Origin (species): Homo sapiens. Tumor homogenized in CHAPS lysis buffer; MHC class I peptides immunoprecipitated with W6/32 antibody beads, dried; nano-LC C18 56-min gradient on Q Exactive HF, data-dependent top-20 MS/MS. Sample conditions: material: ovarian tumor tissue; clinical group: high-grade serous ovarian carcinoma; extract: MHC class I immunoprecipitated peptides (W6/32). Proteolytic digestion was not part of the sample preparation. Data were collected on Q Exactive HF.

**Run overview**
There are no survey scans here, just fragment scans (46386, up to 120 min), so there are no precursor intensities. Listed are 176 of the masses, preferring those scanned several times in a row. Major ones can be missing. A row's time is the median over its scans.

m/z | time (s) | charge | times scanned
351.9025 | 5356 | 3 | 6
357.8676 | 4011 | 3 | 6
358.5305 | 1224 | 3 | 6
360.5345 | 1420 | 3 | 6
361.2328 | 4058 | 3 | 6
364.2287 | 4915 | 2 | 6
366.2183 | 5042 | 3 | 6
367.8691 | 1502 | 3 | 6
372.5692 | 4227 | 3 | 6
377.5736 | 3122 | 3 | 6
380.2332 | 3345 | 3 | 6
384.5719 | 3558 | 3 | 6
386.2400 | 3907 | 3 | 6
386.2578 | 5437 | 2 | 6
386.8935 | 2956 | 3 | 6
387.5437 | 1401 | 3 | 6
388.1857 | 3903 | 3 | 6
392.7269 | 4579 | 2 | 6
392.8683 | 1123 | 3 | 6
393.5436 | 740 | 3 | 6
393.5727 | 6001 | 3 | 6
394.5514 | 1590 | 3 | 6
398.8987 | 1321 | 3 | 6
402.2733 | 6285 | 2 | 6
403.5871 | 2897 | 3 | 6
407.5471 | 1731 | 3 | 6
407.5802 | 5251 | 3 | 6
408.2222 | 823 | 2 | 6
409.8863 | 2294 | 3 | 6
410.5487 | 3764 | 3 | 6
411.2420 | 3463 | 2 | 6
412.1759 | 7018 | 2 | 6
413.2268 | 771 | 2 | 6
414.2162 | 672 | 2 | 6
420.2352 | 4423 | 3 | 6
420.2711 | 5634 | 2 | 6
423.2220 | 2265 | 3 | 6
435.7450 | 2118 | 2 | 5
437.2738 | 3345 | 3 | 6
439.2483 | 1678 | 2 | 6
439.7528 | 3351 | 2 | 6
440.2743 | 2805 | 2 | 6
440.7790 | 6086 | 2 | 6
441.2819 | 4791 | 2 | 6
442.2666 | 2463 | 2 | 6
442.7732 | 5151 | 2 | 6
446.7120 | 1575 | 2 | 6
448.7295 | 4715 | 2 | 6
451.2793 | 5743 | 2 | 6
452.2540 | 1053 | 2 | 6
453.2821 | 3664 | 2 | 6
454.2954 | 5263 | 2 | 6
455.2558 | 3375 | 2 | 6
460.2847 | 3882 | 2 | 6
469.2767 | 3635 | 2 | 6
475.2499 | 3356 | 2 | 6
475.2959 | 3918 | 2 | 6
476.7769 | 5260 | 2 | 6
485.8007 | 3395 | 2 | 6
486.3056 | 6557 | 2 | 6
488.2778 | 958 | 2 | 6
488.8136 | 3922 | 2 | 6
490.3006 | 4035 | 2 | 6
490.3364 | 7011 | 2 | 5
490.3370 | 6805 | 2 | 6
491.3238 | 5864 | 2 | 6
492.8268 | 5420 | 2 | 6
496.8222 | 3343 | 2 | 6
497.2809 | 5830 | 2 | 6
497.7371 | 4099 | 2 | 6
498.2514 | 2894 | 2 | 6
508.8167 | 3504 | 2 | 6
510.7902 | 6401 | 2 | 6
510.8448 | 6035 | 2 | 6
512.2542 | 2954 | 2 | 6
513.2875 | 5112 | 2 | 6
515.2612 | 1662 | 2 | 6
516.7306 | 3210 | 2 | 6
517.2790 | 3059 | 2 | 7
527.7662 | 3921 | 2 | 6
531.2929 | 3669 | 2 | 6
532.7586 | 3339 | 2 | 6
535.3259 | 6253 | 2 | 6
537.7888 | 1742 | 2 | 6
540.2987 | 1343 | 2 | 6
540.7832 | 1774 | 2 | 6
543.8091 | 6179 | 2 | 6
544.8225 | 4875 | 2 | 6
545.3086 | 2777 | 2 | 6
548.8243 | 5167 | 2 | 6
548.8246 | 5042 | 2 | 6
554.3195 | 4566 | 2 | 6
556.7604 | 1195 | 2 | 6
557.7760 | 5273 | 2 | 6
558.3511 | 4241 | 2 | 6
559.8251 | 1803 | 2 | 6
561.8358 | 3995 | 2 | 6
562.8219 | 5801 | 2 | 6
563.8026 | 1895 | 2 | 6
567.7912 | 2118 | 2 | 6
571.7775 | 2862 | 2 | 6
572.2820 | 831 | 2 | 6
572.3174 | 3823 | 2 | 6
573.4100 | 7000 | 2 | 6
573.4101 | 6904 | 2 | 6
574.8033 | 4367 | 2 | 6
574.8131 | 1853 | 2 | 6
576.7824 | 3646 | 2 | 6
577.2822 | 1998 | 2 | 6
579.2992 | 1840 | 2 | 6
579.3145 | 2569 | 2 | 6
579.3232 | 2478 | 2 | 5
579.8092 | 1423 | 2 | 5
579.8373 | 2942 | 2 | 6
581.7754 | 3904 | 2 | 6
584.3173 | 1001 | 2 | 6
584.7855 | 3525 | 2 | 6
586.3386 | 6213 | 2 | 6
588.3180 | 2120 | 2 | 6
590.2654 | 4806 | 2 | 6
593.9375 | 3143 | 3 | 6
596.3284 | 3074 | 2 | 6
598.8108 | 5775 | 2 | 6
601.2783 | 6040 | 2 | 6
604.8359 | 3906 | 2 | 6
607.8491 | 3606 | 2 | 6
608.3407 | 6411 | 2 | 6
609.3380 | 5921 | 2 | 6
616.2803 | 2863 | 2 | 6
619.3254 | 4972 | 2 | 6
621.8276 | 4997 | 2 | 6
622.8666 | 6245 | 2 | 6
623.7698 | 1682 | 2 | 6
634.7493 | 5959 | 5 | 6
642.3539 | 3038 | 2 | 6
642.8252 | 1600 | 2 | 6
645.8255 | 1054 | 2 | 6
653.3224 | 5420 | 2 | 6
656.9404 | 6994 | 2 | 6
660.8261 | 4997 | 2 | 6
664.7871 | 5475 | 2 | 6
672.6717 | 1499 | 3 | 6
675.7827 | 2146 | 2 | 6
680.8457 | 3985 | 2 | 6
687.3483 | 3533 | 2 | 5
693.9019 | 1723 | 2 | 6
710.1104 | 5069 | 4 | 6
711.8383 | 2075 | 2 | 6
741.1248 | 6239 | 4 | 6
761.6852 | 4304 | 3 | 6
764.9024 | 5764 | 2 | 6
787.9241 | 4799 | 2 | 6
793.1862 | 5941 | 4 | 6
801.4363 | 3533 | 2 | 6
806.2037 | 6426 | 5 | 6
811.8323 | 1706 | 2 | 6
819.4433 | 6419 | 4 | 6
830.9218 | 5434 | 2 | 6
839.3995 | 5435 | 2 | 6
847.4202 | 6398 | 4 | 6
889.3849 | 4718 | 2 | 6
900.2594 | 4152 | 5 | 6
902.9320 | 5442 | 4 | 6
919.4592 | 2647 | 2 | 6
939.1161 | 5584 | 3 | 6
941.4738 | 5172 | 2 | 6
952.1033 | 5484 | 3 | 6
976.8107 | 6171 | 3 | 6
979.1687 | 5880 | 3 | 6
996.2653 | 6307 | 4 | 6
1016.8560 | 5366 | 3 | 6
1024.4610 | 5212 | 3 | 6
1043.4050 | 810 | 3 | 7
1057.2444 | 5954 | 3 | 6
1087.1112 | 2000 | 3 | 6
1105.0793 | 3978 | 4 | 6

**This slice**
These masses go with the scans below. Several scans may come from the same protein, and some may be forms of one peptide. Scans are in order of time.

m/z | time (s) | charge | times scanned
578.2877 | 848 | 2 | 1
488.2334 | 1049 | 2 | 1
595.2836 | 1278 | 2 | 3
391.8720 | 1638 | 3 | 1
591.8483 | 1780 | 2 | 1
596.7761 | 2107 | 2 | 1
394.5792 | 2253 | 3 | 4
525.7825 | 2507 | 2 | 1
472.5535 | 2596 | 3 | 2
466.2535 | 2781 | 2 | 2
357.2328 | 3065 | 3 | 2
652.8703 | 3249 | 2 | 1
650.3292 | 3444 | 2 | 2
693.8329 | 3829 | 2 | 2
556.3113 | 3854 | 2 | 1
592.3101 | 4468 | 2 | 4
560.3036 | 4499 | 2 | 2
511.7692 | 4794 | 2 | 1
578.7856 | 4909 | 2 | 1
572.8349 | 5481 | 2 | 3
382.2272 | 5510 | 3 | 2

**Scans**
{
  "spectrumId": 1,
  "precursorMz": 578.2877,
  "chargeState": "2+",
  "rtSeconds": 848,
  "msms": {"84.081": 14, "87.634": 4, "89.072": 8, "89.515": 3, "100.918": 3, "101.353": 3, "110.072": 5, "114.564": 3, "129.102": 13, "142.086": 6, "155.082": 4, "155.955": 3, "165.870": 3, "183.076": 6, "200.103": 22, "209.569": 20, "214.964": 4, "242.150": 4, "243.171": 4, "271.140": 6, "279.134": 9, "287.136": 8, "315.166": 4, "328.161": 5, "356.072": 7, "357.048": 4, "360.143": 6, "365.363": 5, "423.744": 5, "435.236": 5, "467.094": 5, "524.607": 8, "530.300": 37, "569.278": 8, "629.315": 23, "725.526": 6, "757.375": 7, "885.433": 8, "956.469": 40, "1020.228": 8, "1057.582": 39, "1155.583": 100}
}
Rank 1: AQAQQGHRPY
Estimated confidence: 99%
Protein: Ribosomal RNA processing protein 36 homolog (RRP36, Q96EU6)
Peak assignments: [(956.469, "y8"), (629.315, "y5"), (200.103, "b2"), (279.134, "y2"), (885.433, "y7"), (569.278, "p-H2O(2+)"), (757.375, "y6"), (183.076, "b2-NH3"), (271.140, "b3"), (328.161, "int QAQ"), (110.072, "imm. H"), (435.236, "y3"), (315.166, "y5(2+)")]

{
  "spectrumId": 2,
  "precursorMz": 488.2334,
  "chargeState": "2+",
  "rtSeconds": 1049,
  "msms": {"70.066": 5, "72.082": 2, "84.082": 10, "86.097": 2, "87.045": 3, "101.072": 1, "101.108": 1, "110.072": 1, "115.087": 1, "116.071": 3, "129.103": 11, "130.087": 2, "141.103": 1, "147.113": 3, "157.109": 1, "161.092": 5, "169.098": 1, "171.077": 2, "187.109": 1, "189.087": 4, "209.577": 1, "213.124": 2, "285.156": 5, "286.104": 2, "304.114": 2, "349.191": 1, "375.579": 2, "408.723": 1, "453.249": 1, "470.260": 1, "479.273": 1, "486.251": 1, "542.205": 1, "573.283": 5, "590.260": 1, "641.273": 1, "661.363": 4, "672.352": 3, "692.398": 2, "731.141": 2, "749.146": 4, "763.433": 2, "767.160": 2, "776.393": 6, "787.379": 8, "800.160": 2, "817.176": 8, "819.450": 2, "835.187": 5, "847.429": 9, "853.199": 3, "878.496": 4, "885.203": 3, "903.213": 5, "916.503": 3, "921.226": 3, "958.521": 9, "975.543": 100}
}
Rank 1: STDVSHCVK
Estimated confidence: 90%
Protein: Schlafen family member 5 (SLFN5, Q08AF3)
Peak assignments: [(129.103, "y1-H2O"), (84.082, "imm. K-NH3"), (787.379, "y7"), (573.283, "y5"), (161.092, "a2"), (189.087, "b2"), (147.113, "y1"), (672.352, "y6"), (304.114, "b3"), (171.077, "b2-H2O"), (286.104, "b3-H2O"), (72.082, "imm. V"), (130.087, "y1-NH3"), (349.191, "y3"), (101.108, "imm. K"), (486.251, "y4"), (110.072, "imm. H")]

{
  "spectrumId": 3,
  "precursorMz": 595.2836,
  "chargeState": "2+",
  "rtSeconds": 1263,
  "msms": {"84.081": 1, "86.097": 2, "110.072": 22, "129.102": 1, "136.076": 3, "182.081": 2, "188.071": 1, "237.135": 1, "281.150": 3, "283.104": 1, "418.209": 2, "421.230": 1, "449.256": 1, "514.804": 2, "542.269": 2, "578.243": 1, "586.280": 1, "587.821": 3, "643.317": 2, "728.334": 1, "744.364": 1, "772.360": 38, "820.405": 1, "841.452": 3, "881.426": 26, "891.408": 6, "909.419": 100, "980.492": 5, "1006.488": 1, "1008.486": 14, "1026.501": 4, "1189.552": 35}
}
Rank 1: RQQETEHVY
Estimated confidence: 99%
Protein: Myomegalin (PDE4DIP, Q5VU43)
Peak assignments: [(909.419, "b7"), (772.360, "b6"), (881.426, "a7"), (110.072, "imm. H"), (1008.486, "b8"), (891.408, "b7-H2O"), (980.492, "a8"), (136.076, "imm. Y"), (281.150, "y2"), (182.081, "y1"), (643.317, "b5"), (542.269, "b4"), (418.209, "y3"), (237.135, "int HV"), (744.364, "a6"), (586.280, "p-H2O(2+)")]

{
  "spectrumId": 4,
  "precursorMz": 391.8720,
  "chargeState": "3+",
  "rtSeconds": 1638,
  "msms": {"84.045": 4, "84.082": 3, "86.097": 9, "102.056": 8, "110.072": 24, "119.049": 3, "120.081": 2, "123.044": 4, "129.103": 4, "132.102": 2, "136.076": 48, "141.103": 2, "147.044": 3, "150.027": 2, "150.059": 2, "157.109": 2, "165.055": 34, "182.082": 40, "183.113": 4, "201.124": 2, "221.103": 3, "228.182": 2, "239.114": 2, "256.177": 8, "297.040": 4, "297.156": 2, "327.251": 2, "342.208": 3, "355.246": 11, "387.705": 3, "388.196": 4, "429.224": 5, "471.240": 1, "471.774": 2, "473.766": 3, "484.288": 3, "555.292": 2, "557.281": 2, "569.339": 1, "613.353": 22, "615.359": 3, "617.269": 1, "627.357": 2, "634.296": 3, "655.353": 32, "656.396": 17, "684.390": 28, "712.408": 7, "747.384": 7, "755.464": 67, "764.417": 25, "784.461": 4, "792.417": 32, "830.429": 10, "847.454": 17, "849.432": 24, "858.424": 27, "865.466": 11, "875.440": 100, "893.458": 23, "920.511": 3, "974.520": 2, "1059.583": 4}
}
Rank 1: RVVEGNHTVY
Estimated confidence: 99%
Protein: Cytohesin-1 (CYTH1, Q15438)
Peak assignments: [(136.076, "imm. Y"), (182.082, "y1"), (655.353, "b6"), (792.417, "b7"), (764.417, "a7"), (110.072, "imm. H"), (893.458, "b8"), (865.466, "a8"), (355.246, "b3"), (256.177, "b2"), (102.056, "imm. E"), (84.045, "imm. E-H2O"), (388.196, "b7-NH3(2+)"), (183.113, "int TV-H2O"), (221.103, "int HT-H2O"), (484.288, "b4"), (387.705, "b7-H2O(2+)"), (239.114, "int HT"), (228.182, "a2"), (327.251, "a3"), (627.357, "a6"), (974.520, "b9-H2O"), (201.124, "int TV"), (120.081, "b2-NH3(2+)")]

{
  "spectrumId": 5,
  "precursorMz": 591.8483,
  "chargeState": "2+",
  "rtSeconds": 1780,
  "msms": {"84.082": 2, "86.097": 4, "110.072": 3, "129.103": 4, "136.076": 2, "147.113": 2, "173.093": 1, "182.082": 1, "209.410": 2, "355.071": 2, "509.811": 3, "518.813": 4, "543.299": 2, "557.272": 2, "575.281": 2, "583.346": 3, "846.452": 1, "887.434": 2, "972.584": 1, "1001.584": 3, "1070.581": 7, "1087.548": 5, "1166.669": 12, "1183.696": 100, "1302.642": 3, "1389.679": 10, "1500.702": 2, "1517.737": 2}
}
Rank 1: unassigned

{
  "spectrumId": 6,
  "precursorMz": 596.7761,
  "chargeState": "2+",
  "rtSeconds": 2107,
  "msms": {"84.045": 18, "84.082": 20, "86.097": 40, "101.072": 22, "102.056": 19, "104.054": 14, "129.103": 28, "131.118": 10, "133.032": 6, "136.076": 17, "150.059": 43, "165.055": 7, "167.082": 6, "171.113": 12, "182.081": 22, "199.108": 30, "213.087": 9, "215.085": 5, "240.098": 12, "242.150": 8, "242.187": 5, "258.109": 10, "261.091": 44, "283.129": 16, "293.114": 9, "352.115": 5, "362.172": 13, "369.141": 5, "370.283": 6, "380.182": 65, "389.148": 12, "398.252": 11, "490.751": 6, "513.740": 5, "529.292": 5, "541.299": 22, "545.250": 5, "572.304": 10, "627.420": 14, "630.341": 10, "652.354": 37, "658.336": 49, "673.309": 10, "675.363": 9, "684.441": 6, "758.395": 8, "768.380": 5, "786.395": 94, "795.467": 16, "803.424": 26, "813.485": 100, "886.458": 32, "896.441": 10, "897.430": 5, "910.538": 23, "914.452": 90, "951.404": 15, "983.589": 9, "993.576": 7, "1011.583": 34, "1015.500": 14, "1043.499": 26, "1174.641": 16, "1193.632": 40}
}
Rank 1: LQRMEQQEM
Estimated confidence: 99%
Protein: Ribosomal RNA processing protein 36 homolog (RRP36, Q96EU6)
Peak assignments: [(786.395, "b6"), (914.452, "b7"), (658.336, "b5"), (261.091, "y2-H2O"), (150.059, "y1"), (86.097, "imm. L/I"), (886.458, "a7"), (1043.499, "b8"), (101.072, "imm. Q"), (102.056, "imm. E"), (84.045, "imm. E-H2O"), (951.404, "y7"), (104.054, "imm. M"), (1015.500, "a8"), (389.148, "y3-H2O"), (398.252, "b3"), (630.341, "a5"), (896.441, "b7-H2O"), (242.150, "b2"), (758.395, "a6"), (529.292, "b4"), (897.430, "b7-NH3"), (768.380, "b6-H2O"), (513.740, "b8-NH3(2+)"), (545.250, "int QRME")]
Probable second peptide in the scan: KLKGTVGEPTY, 2+, precursor 596.83. Ions: y1 182.081, b2 242.187, y2 283.129, b3 370.283, y3 380.182, b6 627.420, b7 684.441, b8 813.485, b9 910.538, b10 1011.583

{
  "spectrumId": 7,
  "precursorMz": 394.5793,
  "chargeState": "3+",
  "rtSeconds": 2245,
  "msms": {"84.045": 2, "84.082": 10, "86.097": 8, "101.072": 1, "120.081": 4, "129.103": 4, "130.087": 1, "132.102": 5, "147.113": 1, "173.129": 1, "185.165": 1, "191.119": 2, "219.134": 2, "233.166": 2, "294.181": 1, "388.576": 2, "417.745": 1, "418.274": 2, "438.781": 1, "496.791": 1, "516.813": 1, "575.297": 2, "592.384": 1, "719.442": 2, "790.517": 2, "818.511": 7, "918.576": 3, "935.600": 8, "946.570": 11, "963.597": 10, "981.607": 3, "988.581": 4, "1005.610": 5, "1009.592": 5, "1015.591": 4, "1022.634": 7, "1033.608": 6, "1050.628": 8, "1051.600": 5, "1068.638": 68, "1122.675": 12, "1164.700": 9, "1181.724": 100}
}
Rank 1: RPRGRLVQSL
Estimated confidence: 90%
Protein: MHC class II transactivator (CIITA, P33076)
Peak assignments: [(1181.724, "p"), (946.570, "b8-NH3"), (963.597, "b8"), (935.600, "a8"), (1050.628, "b9"), (86.097, "imm. L/I"), (1022.634, "a9"), (818.511, "b7-NH3"), (1033.608, "b9-NH3"), (132.102, "y1"), (219.134, "y2"), (84.045, "imm. Q-NH3"), (418.274, "b7(2+)"), (719.442, "b6-NH3"), (388.576, "p-H2O(3+)"), (516.813, "b9-H2O(2+)"), (101.072, "imm. Q")]

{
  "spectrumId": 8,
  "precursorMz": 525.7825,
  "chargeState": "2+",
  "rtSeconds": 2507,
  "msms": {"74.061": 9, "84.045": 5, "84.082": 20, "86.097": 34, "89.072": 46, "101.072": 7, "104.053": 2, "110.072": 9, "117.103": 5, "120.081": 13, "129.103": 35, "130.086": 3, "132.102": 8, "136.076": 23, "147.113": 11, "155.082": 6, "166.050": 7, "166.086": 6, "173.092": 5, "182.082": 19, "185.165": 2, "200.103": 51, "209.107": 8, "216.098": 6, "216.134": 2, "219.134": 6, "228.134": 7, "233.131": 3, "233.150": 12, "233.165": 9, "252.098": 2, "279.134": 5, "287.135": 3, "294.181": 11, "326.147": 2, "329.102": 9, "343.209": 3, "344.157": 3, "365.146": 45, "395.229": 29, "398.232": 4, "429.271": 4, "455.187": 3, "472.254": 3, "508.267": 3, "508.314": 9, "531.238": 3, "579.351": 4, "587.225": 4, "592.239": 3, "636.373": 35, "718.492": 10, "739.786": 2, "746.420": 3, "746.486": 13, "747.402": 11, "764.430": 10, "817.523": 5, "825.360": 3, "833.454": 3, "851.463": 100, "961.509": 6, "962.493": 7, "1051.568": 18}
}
Rank 1: AQSQGAITFK
Estimated confidence: 99%
Protein: MAGUK p55 subfamily member 7 (MPP7, Q5T2T1)
Peak assignments: [(851.463, "y8"), (200.103, "b2"), (636.373, "y6"), (129.103, "y1-H2O"), (86.097, "imm. L/I"), (395.229, "y3"), (84.082, "imm. K-NH3"), (120.081, "imm. F"), (147.113, "y1"), (294.181, "y2"), (747.402, "y7-NH3"), (764.430, "y7"), (74.061, "imm. T"), (508.314, "y4"), (962.493, "y9-NH3"), (101.072, "imm. Q"), (216.098, "int QS"), (961.509, "y9-H2O"), (84.045, "imm. Q-NH3"), (579.351, "y5"), (455.187, "b5-NH3"), (344.157, "int QSQ"), (833.454, "y8-H2O"), (287.135, "b3"), (746.420, "y7-H2O"), (130.086, "y1-NH3"), (326.147, "int QSQ-H2O")]

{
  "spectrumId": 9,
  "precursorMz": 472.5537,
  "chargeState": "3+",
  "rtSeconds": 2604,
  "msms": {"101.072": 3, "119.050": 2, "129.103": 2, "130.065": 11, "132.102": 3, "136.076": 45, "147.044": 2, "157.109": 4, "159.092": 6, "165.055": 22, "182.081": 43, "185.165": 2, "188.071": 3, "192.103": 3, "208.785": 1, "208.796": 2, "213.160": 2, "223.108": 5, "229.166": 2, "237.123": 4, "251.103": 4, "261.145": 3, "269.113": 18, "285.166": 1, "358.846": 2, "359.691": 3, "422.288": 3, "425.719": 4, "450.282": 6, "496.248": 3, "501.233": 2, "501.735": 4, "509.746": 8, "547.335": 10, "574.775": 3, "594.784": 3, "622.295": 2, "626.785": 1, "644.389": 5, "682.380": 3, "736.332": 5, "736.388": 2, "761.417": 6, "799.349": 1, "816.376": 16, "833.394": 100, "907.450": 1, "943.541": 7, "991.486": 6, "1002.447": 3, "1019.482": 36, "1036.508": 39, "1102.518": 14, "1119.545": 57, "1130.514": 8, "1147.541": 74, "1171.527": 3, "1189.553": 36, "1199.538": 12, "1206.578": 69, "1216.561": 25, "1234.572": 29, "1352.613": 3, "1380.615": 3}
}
Rank 1: RQYNRDWQSY
Estimated confidence: 99%
Protein: Heterogeneous nuclear ribonucleoprotein U-like protein 2 (HNRNPUL2, Q1KMD3)
Peak assignments: [(1147.541, "b8"), (1206.578, "a9"), (1119.545, "a8"), (136.076, "imm. Y"), (182.081, "y1"), (1019.482, "b7"), (1234.572, "b9"), (1216.561, "b9-H2O"), (269.113, "y2"), (816.376, "b6-NH3"), (1130.514, "b8-NH3"), (159.092, "imm. W"), (991.486, "a7"), (501.735, "b7-NH3(2+)"), (251.103, "y2-H2O"), (359.691, "b5(2+)"), (1002.447, "b7-NH3"), (101.072, "imm. Q"), (285.166, "b2")]

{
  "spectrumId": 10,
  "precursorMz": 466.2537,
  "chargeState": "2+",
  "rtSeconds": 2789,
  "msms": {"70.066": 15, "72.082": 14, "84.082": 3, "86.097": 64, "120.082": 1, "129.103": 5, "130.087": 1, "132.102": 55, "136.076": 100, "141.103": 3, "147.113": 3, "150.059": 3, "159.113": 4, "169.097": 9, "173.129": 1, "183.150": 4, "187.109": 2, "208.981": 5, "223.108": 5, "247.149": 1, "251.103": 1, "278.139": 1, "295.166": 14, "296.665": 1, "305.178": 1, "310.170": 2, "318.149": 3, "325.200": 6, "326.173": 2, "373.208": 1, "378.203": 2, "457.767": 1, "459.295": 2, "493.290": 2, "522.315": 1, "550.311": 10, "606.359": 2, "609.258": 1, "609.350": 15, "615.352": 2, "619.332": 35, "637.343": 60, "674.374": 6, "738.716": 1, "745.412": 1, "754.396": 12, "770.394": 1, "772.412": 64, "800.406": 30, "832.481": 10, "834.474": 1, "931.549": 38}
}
Rank 1: APRPAGSYL
Estimated confidence: 99%
Protein: MHC class II transactivator (CIITA, P33076)
Peak assignments: [(136.076, "imm. Y"), (772.412, "a8"), (86.097, "imm. L/I"), (637.343, "b7"), (132.102, "y1"), (619.332, "b7-H2O"), (800.406, "b8"), (70.066, "imm. P"), (609.350, "a7"), (295.166, "y2"), (550.311, "b6"), (169.097, "b2"), (325.200, "b3"), (223.108, "int SY-CO"), (141.103, "a2"), (310.170, "b7-H2O(2+)"), (493.290, "b5"), (373.208, "y7-H2O(2+)"), (522.315, "a6"), (251.103, "int SY"), (247.149, "b5(2+)")]

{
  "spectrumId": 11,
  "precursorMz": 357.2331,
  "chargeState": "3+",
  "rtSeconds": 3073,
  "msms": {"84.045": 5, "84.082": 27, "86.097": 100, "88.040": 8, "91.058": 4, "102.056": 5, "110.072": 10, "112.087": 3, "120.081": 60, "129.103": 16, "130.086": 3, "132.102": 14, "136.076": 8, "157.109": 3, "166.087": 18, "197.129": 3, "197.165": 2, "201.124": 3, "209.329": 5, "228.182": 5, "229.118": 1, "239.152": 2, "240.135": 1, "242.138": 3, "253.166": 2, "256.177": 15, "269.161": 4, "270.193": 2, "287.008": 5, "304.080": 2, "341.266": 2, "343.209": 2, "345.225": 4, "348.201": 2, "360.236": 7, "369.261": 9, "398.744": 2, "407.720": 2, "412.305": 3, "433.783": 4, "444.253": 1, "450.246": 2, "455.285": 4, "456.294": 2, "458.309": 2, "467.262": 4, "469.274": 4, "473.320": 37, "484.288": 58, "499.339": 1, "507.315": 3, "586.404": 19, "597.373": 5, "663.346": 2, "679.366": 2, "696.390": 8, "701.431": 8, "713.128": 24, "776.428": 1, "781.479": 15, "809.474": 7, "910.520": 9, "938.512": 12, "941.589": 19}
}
Rank 1: RVIDILRGK
Estimated confidence: 99%
Protein: B-cell lymphoma 3 protein (BCL3, P20749)
Peak assignments: [(86.097, "imm. L/I"), (484.288, "b4"), (473.320, "y4"), (84.082, "imm. K-NH3"), (586.404, "y5"), (129.103, "y1-H2O"), (256.177, "b2"), (369.261, "b3"), (88.040, "imm. D"), (701.431, "y6"), (360.236, "y3"), (228.182, "a2"), (597.373, "b5"), (455.285, "int IDIL"), (467.262, "b4-NH3"), (433.783, "b7(2+)"), (201.124, "int ID-CO"), (112.087, "imm. R-NH3"), (130.086, "y1-NH3"), (239.152, "b2-NH3"), (456.294, "y4-NH3"), (343.209, "y3-NH3"), (341.266, "a3"), (270.193, "int LR"), (229.118, "int ID")]

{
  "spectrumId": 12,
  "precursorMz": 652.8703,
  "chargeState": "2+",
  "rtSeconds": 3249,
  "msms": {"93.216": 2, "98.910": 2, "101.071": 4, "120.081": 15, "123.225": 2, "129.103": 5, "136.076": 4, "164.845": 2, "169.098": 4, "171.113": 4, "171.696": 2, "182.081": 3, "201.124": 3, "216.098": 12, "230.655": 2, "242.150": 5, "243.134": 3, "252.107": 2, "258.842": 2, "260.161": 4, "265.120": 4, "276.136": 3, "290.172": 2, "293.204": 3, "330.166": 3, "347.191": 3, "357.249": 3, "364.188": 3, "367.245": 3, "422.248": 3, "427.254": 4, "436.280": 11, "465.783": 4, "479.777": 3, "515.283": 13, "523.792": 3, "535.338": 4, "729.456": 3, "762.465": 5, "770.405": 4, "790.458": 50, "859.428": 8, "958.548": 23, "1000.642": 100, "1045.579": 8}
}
Rank 1: LPRPAPGTPASQL
Estimated confidence: 90%
Protein: Protein FAM98C (FAM98C, Q17RN3)
Peak assignments: [(790.458, "b8"), (958.548, "b10"), (515.283, "y5"), (1045.579, "b11"), (762.465, "a8"), (242.150, "y2-H2O"), (535.338, "b5"), (770.405, "y8"), (101.071, "imm. Q"), (260.161, "y2"), (330.166, "y3-NH3"), (243.134, "y2-NH3"), (347.191, "y3"), (367.245, "b3"), (479.777, "b10(2+)"), (422.248, "int PRPA")]

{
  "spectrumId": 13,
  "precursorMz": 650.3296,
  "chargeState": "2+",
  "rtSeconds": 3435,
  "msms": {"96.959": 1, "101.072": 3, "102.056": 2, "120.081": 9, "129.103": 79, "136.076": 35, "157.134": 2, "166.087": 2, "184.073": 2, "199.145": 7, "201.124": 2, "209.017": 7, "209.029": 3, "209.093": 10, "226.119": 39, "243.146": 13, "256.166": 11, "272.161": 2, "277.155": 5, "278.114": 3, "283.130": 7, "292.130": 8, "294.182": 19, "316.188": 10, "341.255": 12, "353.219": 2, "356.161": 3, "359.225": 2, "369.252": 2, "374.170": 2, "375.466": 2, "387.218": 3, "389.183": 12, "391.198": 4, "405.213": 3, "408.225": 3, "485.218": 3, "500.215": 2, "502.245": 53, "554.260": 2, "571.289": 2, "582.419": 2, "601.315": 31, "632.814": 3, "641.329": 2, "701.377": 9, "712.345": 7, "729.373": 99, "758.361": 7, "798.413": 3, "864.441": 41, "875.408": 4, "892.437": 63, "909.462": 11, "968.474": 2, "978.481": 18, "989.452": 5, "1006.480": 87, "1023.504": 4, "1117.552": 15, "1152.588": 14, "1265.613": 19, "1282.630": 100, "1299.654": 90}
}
Rank 1: RVMDVQYNKF
Estimated confidence: 99%
Protein: MHC class II transactivator (CIITA, P33076)
Peak assignments: [(729.373, "b6"), (1299.654, "p"), (1006.480, "b8"), (892.437, "b7"), (502.245, "b4"), (864.441, "a7"), (136.076, "imm. Y"), (601.315, "b5"), (294.182, "y2"), (978.481, "a8"), (1117.552, "b9-NH3"), (243.146, "int NK"), (701.377, "a6"), (120.081, "imm. F"), (292.130, "int QY"), (712.345, "b6-NH3"), (277.155, "y2-NH3"), (989.452, "b8-NH3"), (875.408, "b7-NH3"), (391.198, "y3-NH3"), (798.413, "y6"), (408.225, "y3"), (387.218, "b3"), (278.114, "int YN"), (485.218, "b4-NH3"), (101.072, "imm. Q"), (571.289, "y4"), (166.087, "y1"), (641.329, "p-H2O(2+)"), (554.260, "y4-NH3"), (359.225, "a3")]

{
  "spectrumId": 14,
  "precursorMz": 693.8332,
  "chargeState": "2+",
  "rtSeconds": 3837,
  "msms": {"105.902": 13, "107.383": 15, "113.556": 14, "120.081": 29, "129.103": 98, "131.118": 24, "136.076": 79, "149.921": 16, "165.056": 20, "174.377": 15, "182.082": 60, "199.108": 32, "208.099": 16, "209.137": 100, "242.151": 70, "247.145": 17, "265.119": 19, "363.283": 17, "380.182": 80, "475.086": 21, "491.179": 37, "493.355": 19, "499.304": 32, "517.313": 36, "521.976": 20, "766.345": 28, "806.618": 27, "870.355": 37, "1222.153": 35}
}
Rank 1: IQKFPYDDPTY
Estimated confidence: 90%
Protein: Protein LTO1 homolog (LTO1, Q8WV07)
Peak assignments: [(380.182, "y3"), (136.076, "imm. Y"), (242.151, "b2"), (182.082, "y1"), (870.355, "y7"), (491.179, "int PYDD"), (517.313, "b4"), (499.304, "b4-H2O"), (199.108, "int PT"), (120.081, "imm. F"), (265.119, "y2-H2O")]

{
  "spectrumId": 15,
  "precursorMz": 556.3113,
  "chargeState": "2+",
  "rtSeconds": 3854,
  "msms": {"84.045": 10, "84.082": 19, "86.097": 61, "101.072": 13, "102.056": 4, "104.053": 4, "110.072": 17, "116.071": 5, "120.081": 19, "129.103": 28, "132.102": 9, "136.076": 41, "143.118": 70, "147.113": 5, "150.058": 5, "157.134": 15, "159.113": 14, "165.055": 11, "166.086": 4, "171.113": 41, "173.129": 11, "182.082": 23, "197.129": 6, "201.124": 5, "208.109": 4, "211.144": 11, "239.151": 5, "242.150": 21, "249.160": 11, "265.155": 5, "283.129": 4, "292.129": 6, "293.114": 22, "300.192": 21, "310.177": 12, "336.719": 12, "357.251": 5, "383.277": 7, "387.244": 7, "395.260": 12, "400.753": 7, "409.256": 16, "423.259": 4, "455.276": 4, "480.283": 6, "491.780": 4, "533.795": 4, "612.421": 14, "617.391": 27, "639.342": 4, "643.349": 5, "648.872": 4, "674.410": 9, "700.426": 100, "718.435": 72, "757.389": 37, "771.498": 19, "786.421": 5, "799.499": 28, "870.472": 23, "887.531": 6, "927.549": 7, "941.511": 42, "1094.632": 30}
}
Rank 1: AVALNYGIYK
Estimated confidence: 99%
Protein: Heat shock protein 105 kDa (HSPH1, Q92598)
Peak assignments: [(143.118, "a2"), (86.097, "imm. L/I"), (941.511, "y8"), (136.076, "imm. Y"), (171.113, "b2"), (757.389, "y6"), (129.103, "y1-H2O"), (870.472, "y7"), (242.150, "b3"), (84.082, "imm. K-NH3"), (310.177, "y2"), (480.283, "y4"), (147.113, "y1"), (643.349, "y5"), (423.259, "y3")]

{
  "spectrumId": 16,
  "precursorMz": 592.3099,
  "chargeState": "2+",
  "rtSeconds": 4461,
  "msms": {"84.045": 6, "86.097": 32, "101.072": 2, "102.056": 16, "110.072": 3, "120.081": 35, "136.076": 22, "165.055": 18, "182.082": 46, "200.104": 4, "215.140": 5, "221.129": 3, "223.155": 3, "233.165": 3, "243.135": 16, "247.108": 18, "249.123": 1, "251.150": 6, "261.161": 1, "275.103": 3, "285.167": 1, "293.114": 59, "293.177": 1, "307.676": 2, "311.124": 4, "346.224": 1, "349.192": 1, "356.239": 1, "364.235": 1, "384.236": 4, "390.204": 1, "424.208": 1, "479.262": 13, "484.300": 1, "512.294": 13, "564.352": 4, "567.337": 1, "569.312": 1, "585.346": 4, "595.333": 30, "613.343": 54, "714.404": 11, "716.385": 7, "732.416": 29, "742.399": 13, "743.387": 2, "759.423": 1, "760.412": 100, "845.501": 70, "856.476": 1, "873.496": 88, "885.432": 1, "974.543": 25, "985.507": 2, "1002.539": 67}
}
Rank 1: RQVQTFLEY
Estimated confidence: 99%
Protein: Solute carrier family 28 member 3 (SLC28A3, Q9HAS3)
Peak assignments: [(760.412, "b6"), (873.496, "b7"), (845.501, "a7"), (1002.539, "b8"), (293.114, "y2-H2O"), (613.343, "b5"), (182.082, "y1"), (120.081, "imm. F"), (86.097, "imm. L/I"), (595.333, "b5-H2O"), (732.416, "a6"), (974.543, "a8"), (136.076, "imm. Y"), (102.056, "imm. E"), (243.135, "int LE"), (512.294, "b4"), (742.399, "b6-H2O"), (84.045, "imm. E-H2O"), (215.140, "int LE-CO"), (585.346, "a5"), (384.236, "b3"), (311.124, "y2"), (221.129, "int TF-CO"), (233.165, "int FL-CO"), (101.072, "imm. Q"), (743.387, "b6-NH3"), (985.507, "b8-NH3"), (249.123, "int TF"), (856.476, "b7-NH3"), (390.204, "int FLE"), (356.239, "a3"), (261.161, "int FL"), (484.300, "a4"), (424.208, "y3"), (285.167, "b2")]

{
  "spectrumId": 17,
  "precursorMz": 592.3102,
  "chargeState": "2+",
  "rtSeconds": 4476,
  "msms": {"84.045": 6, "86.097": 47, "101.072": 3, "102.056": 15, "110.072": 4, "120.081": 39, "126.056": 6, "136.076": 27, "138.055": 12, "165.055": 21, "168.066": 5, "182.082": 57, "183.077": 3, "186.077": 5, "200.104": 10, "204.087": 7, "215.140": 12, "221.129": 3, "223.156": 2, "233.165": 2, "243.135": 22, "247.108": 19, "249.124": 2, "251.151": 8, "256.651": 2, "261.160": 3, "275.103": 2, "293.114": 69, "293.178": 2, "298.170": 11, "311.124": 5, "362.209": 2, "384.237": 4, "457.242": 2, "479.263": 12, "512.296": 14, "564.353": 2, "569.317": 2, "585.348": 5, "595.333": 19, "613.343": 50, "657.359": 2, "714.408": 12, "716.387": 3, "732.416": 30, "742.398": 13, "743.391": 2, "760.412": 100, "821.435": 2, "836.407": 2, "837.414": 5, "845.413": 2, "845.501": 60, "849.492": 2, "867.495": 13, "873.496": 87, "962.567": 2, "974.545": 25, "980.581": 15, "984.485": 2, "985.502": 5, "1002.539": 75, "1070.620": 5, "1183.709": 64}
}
Same precursor as scan 16 and at about the same time. Shared peaks include that scan's b3, b4, b5, b6, b7, b8, y1 and y2.
Rank 1: RQVQTFLEY
Estimated confidence: 99%
Protein: Solute carrier family 28 member 3 (SLC28A3, Q9HAS3)
Peak assignments: [(760.412, "b6"), (873.496, "b7"), (1002.539, "b8"), (293.114, "y2-H2O"), (845.501, "a7"), (182.082, "y1"), (613.343, "b5"), (86.097, "imm. L/I"), (120.081, "imm. F"), (732.416, "a6"), (136.076, "imm. Y"), (974.545, "a8"), (243.135, "int LE"), (595.333, "b5-H2O"), (102.056, "imm. E"), (512.296, "b4"), (742.398, "b6-H2O"), (215.140, "int LE-CO"), (298.170, "b5-H2O(2+)"), (84.045, "imm. E-H2O"), (311.124, "y2"), (585.348, "a5"), (384.237, "b3"), (261.160, "int FL"), (101.072, "imm. Q"), (221.129, "int TF-CO"), (743.391, "b6-NH3"), (362.209, "int TFL"), (457.242, "int QVQT"), (233.165, "int FL-CO"), (249.124, "int TF"), (256.651, "b4(2+)")]

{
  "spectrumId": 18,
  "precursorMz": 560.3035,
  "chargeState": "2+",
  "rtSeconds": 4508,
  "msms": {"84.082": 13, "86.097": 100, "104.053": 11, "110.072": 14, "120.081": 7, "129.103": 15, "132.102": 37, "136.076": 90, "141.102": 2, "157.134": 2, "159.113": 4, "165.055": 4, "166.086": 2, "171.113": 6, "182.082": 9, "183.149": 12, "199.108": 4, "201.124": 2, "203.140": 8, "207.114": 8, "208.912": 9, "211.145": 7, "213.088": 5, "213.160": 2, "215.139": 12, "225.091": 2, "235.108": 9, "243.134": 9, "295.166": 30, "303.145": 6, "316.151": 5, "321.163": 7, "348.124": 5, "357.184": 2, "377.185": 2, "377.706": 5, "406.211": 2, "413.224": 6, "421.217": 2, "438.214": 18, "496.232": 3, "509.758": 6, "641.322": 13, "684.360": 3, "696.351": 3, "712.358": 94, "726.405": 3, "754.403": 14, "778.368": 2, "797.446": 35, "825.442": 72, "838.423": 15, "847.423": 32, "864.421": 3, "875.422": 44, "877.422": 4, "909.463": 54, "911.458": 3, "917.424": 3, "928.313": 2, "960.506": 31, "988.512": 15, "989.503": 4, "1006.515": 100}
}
Rank 1: LPANRAMAYL
Estimated confidence: 95%
Protein: RNA polymerase II-associated protein 3 (RPAP3, Q9H6T3)
Peak assignments: [(86.097, "imm. L/I"), (1006.515, "y9"), (136.076, "imm. Y"), (825.442, "b8"), (909.463, "y8"), (132.102, "y1"), (797.446, "a8"), (960.506, "a9"), (295.166, "y2"), (838.423, "y7"), (988.512, "b9"), (754.403, "b7"), (641.322, "int PANRAM"), (183.149, "a2"), (104.053, "imm. M"), (235.108, "int AY"), (207.114, "int AY-CO"), (211.145, "b2"), (413.224, "b8(2+)"), (377.706, "b7(2+)"), (726.405, "a7")]

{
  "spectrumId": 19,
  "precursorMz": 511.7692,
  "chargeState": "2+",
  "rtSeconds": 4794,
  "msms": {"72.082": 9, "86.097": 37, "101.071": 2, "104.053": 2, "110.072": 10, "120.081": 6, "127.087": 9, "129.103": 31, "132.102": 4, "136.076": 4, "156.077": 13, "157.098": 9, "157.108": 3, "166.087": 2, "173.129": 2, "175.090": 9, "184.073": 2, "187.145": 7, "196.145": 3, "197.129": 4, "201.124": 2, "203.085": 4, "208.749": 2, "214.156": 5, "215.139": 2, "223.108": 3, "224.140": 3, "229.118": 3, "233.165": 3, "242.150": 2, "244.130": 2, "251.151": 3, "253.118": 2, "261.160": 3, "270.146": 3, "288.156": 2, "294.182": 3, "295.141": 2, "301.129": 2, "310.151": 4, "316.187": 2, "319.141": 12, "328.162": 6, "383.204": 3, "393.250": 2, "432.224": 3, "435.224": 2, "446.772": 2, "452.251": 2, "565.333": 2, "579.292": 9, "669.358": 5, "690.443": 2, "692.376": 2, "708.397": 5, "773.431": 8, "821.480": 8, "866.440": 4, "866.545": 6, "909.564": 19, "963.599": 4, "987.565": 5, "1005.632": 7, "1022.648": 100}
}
Rank 1: GVSSIFIYH
Estimated confidence: 99%
Protein: MHC class II transactivator (CIITA, P33076)
Peak assignments: [(86.097, "imm. L/I"), (129.103, "a2"), (156.077, "y1"), (319.141, "y2"), (110.072, "imm. H"), (157.098, "b2"), (579.292, "y4"), (72.082, "imm. V"), (120.081, "imm. F"), (866.440, "y7"), (136.076, "imm. Y"), (432.224, "y3"), (270.146, "int SSI-H2O"), (301.129, "y2-H2O"), (692.376, "y5"), (288.156, "int SSI"), (435.224, "int SSIF"), (244.130, "b3")]

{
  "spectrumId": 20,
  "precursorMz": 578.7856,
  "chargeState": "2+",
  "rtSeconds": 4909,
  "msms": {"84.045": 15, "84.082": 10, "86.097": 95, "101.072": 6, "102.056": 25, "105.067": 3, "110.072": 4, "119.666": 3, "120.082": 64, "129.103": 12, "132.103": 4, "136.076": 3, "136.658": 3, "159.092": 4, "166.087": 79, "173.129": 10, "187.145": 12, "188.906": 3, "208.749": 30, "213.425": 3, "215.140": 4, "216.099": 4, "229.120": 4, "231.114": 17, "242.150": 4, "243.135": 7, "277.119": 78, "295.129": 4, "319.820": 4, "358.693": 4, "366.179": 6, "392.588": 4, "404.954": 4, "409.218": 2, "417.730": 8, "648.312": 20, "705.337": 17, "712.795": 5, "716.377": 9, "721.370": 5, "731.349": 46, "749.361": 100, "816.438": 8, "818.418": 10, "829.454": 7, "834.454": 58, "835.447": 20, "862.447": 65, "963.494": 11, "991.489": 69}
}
Rank 1: SQRFETIEF
Estimated confidence: 99%
Protein: Receptor-type tyrosine-protein phosphatase S (PTPRS, Q13332)
Peak assignments: [(749.361, "b6"), (86.097, "imm. L/I"), (166.087, "y1"), (277.119, "y2-H2O"), (991.489, "b8"), (862.447, "b7"), (120.082, "imm. F"), (834.454, "a7"), (731.349, "b6-H2O"), (102.056, "imm. E"), (648.312, "b5"), (84.045, "imm. E-H2O"), (187.145, "int TI-CO"), (963.494, "a8"), (243.135, "int IE"), (101.072, "imm. Q"), (366.179, "b6-H2O(2+)"), (721.370, "a6"), (215.140, "int TI"), (216.099, "b2"), (295.129, "y2")]

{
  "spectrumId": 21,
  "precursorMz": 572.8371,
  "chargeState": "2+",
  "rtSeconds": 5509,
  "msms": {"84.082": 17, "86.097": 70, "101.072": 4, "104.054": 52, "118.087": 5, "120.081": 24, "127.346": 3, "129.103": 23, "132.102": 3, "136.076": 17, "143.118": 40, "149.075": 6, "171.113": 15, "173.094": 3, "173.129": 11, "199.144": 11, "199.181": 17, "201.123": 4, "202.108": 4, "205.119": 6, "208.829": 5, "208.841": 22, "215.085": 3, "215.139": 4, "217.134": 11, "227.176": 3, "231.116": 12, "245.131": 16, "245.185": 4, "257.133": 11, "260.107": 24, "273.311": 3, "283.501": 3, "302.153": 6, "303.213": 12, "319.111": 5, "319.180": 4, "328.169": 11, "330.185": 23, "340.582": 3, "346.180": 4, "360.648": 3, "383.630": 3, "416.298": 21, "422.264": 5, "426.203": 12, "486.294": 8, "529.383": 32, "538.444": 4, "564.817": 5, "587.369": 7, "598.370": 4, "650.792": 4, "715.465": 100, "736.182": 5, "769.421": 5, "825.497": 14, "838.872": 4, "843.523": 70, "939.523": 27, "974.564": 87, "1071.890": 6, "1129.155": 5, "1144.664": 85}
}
Rank 1: GLMQWIIRK
Estimated confidence: 99%
Protein: Solute carrier family 28 member 3 (SLC28A3, Q9HAS3)
Peak assignments: [(715.465, "y5"), (974.564, "y7"), (1144.664, "p"), (843.523, "y6"), (86.097, "imm. L/I"), (104.054, "imm. M"), (143.118, "a2"), (529.383, "y4"), (260.107, "int MQ"), (129.103, "y1-H2O"), (416.298, "y3"), (199.181, "int II-CO"), (84.082, "imm. K-NH3"), (245.131, "int LM"), (171.113, "b2"), (303.213, "y2"), (302.153, "b3"), (422.264, "y6(2+)"), (101.072, "imm. Q"), (227.176, "int II")]

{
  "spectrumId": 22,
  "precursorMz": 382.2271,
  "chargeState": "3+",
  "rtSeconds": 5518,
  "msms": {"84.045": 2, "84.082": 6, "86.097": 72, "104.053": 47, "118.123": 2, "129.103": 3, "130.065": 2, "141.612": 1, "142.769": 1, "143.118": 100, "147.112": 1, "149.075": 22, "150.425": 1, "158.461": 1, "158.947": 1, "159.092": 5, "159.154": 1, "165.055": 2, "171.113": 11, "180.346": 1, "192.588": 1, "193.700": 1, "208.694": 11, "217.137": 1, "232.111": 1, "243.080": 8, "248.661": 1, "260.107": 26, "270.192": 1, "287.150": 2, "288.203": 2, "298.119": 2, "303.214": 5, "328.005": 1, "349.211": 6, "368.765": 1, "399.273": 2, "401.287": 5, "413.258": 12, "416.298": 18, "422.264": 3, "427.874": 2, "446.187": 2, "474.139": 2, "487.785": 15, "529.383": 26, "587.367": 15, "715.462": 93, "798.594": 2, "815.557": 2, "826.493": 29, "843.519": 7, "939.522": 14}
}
Same neutral mass as scan 21, in a different charge state and at about the same time. Shared peaks include that scan's b2, y2, y3, y4, y5, y6 and y6(2+).
Rank 1: GLMQWIIRK
Estimated confidence: 99%
Protein: Solute carrier family 28 member 3 (SLC28A3, Q9HAS3)
Peak assignments: [(143.118, "a2"), (715.462, "y5"), (86.097, "imm. L/I"), (104.053, "imm. M"), (826.493, "y6-NH3"), (529.383, "y4"), (260.107, "int MQ"), (416.298, "y3"), (487.785, "y7(2+)"), (413.258, "int WII"), (171.113, "b2"), (843.519, "y6"), (84.082, "imm. K-NH3"), (159.092, "imm. W"), (303.214, "y2"), (422.264, "y6(2+)"), (129.103, "y1-H2O"), (446.187, "int MQW"), (399.273, "y3-NH3"), (84.045, "imm. Q-NH3"), (147.112, "y1"), (232.111, "int MQ-CO"), (270.192, "int IR")]

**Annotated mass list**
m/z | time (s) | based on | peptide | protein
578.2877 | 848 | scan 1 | AQAQQGHRPY | RRP36
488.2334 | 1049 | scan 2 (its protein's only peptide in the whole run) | STDVSHCVK | SLFN5 (rests on one peptide)
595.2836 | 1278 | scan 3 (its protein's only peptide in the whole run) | RQQETEHVY | PDE4DIP (rests on one peptide)
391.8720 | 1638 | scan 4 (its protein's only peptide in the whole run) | RVVEGNHTVY | CYTH1 (rests on one peptide)
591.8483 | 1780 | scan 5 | unknown | -
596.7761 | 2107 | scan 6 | LQRMEQQEM | RRP36
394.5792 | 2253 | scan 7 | RPRGRLVQSL | CIITA
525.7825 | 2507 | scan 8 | AQSQGAITFK | MPP7
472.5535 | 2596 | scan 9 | RQYNRDWQSY | HNRNPUL2
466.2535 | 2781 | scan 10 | APRPAGSYL | CIITA
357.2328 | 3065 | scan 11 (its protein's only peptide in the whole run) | RVIDILRGK | BCL3 (rests on one peptide)
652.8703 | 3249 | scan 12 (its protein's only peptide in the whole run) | LPRPAPGTPASQL | FAM98C (rests on one peptide)
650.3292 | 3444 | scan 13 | RVMDVQYNKF | CIITA
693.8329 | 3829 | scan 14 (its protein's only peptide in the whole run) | IQKFPYDDPTY | LTO1 (rests on one peptide)
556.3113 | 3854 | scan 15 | AVALNYGIYK | HSPH1
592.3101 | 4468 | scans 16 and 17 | RQVQTFLEY | SLC28A3
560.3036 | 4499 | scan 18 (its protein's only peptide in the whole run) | LPANRAMAYL | RPAP3 (rests on one peptide)
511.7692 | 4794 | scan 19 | GVSSIFIYH | CIITA
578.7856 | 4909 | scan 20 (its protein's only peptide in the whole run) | SQRFETIEF | PTPRS (rests on one peptide)
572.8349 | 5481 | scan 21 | GLMQWIIRK | SLC28A3
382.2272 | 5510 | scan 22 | GLMQWIIRK | SLC28A3

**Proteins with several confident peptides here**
- Scans 1 and 6: 2 peptides of Ribosomal RNA processing protein 36 homolog (RRP36, Q96EU6). These scans cover residues 172-180 and 201-210 of its 259 residues.
- Scans 7, 10, 13 and 19: 4 peptides of MHC class II transactivator (CIITA, P33076). These scans cover residues 5-13, 249-257, 548-557 and 1075-1084 of its 1130 residues.
- Scans 16, 17, 21 and 22: 2 peptides of Solute carrier family 28 member 3 (SLC28A3, Q9HAS3). These scans cover residues 258-266 and 306-314 of its 691 residues.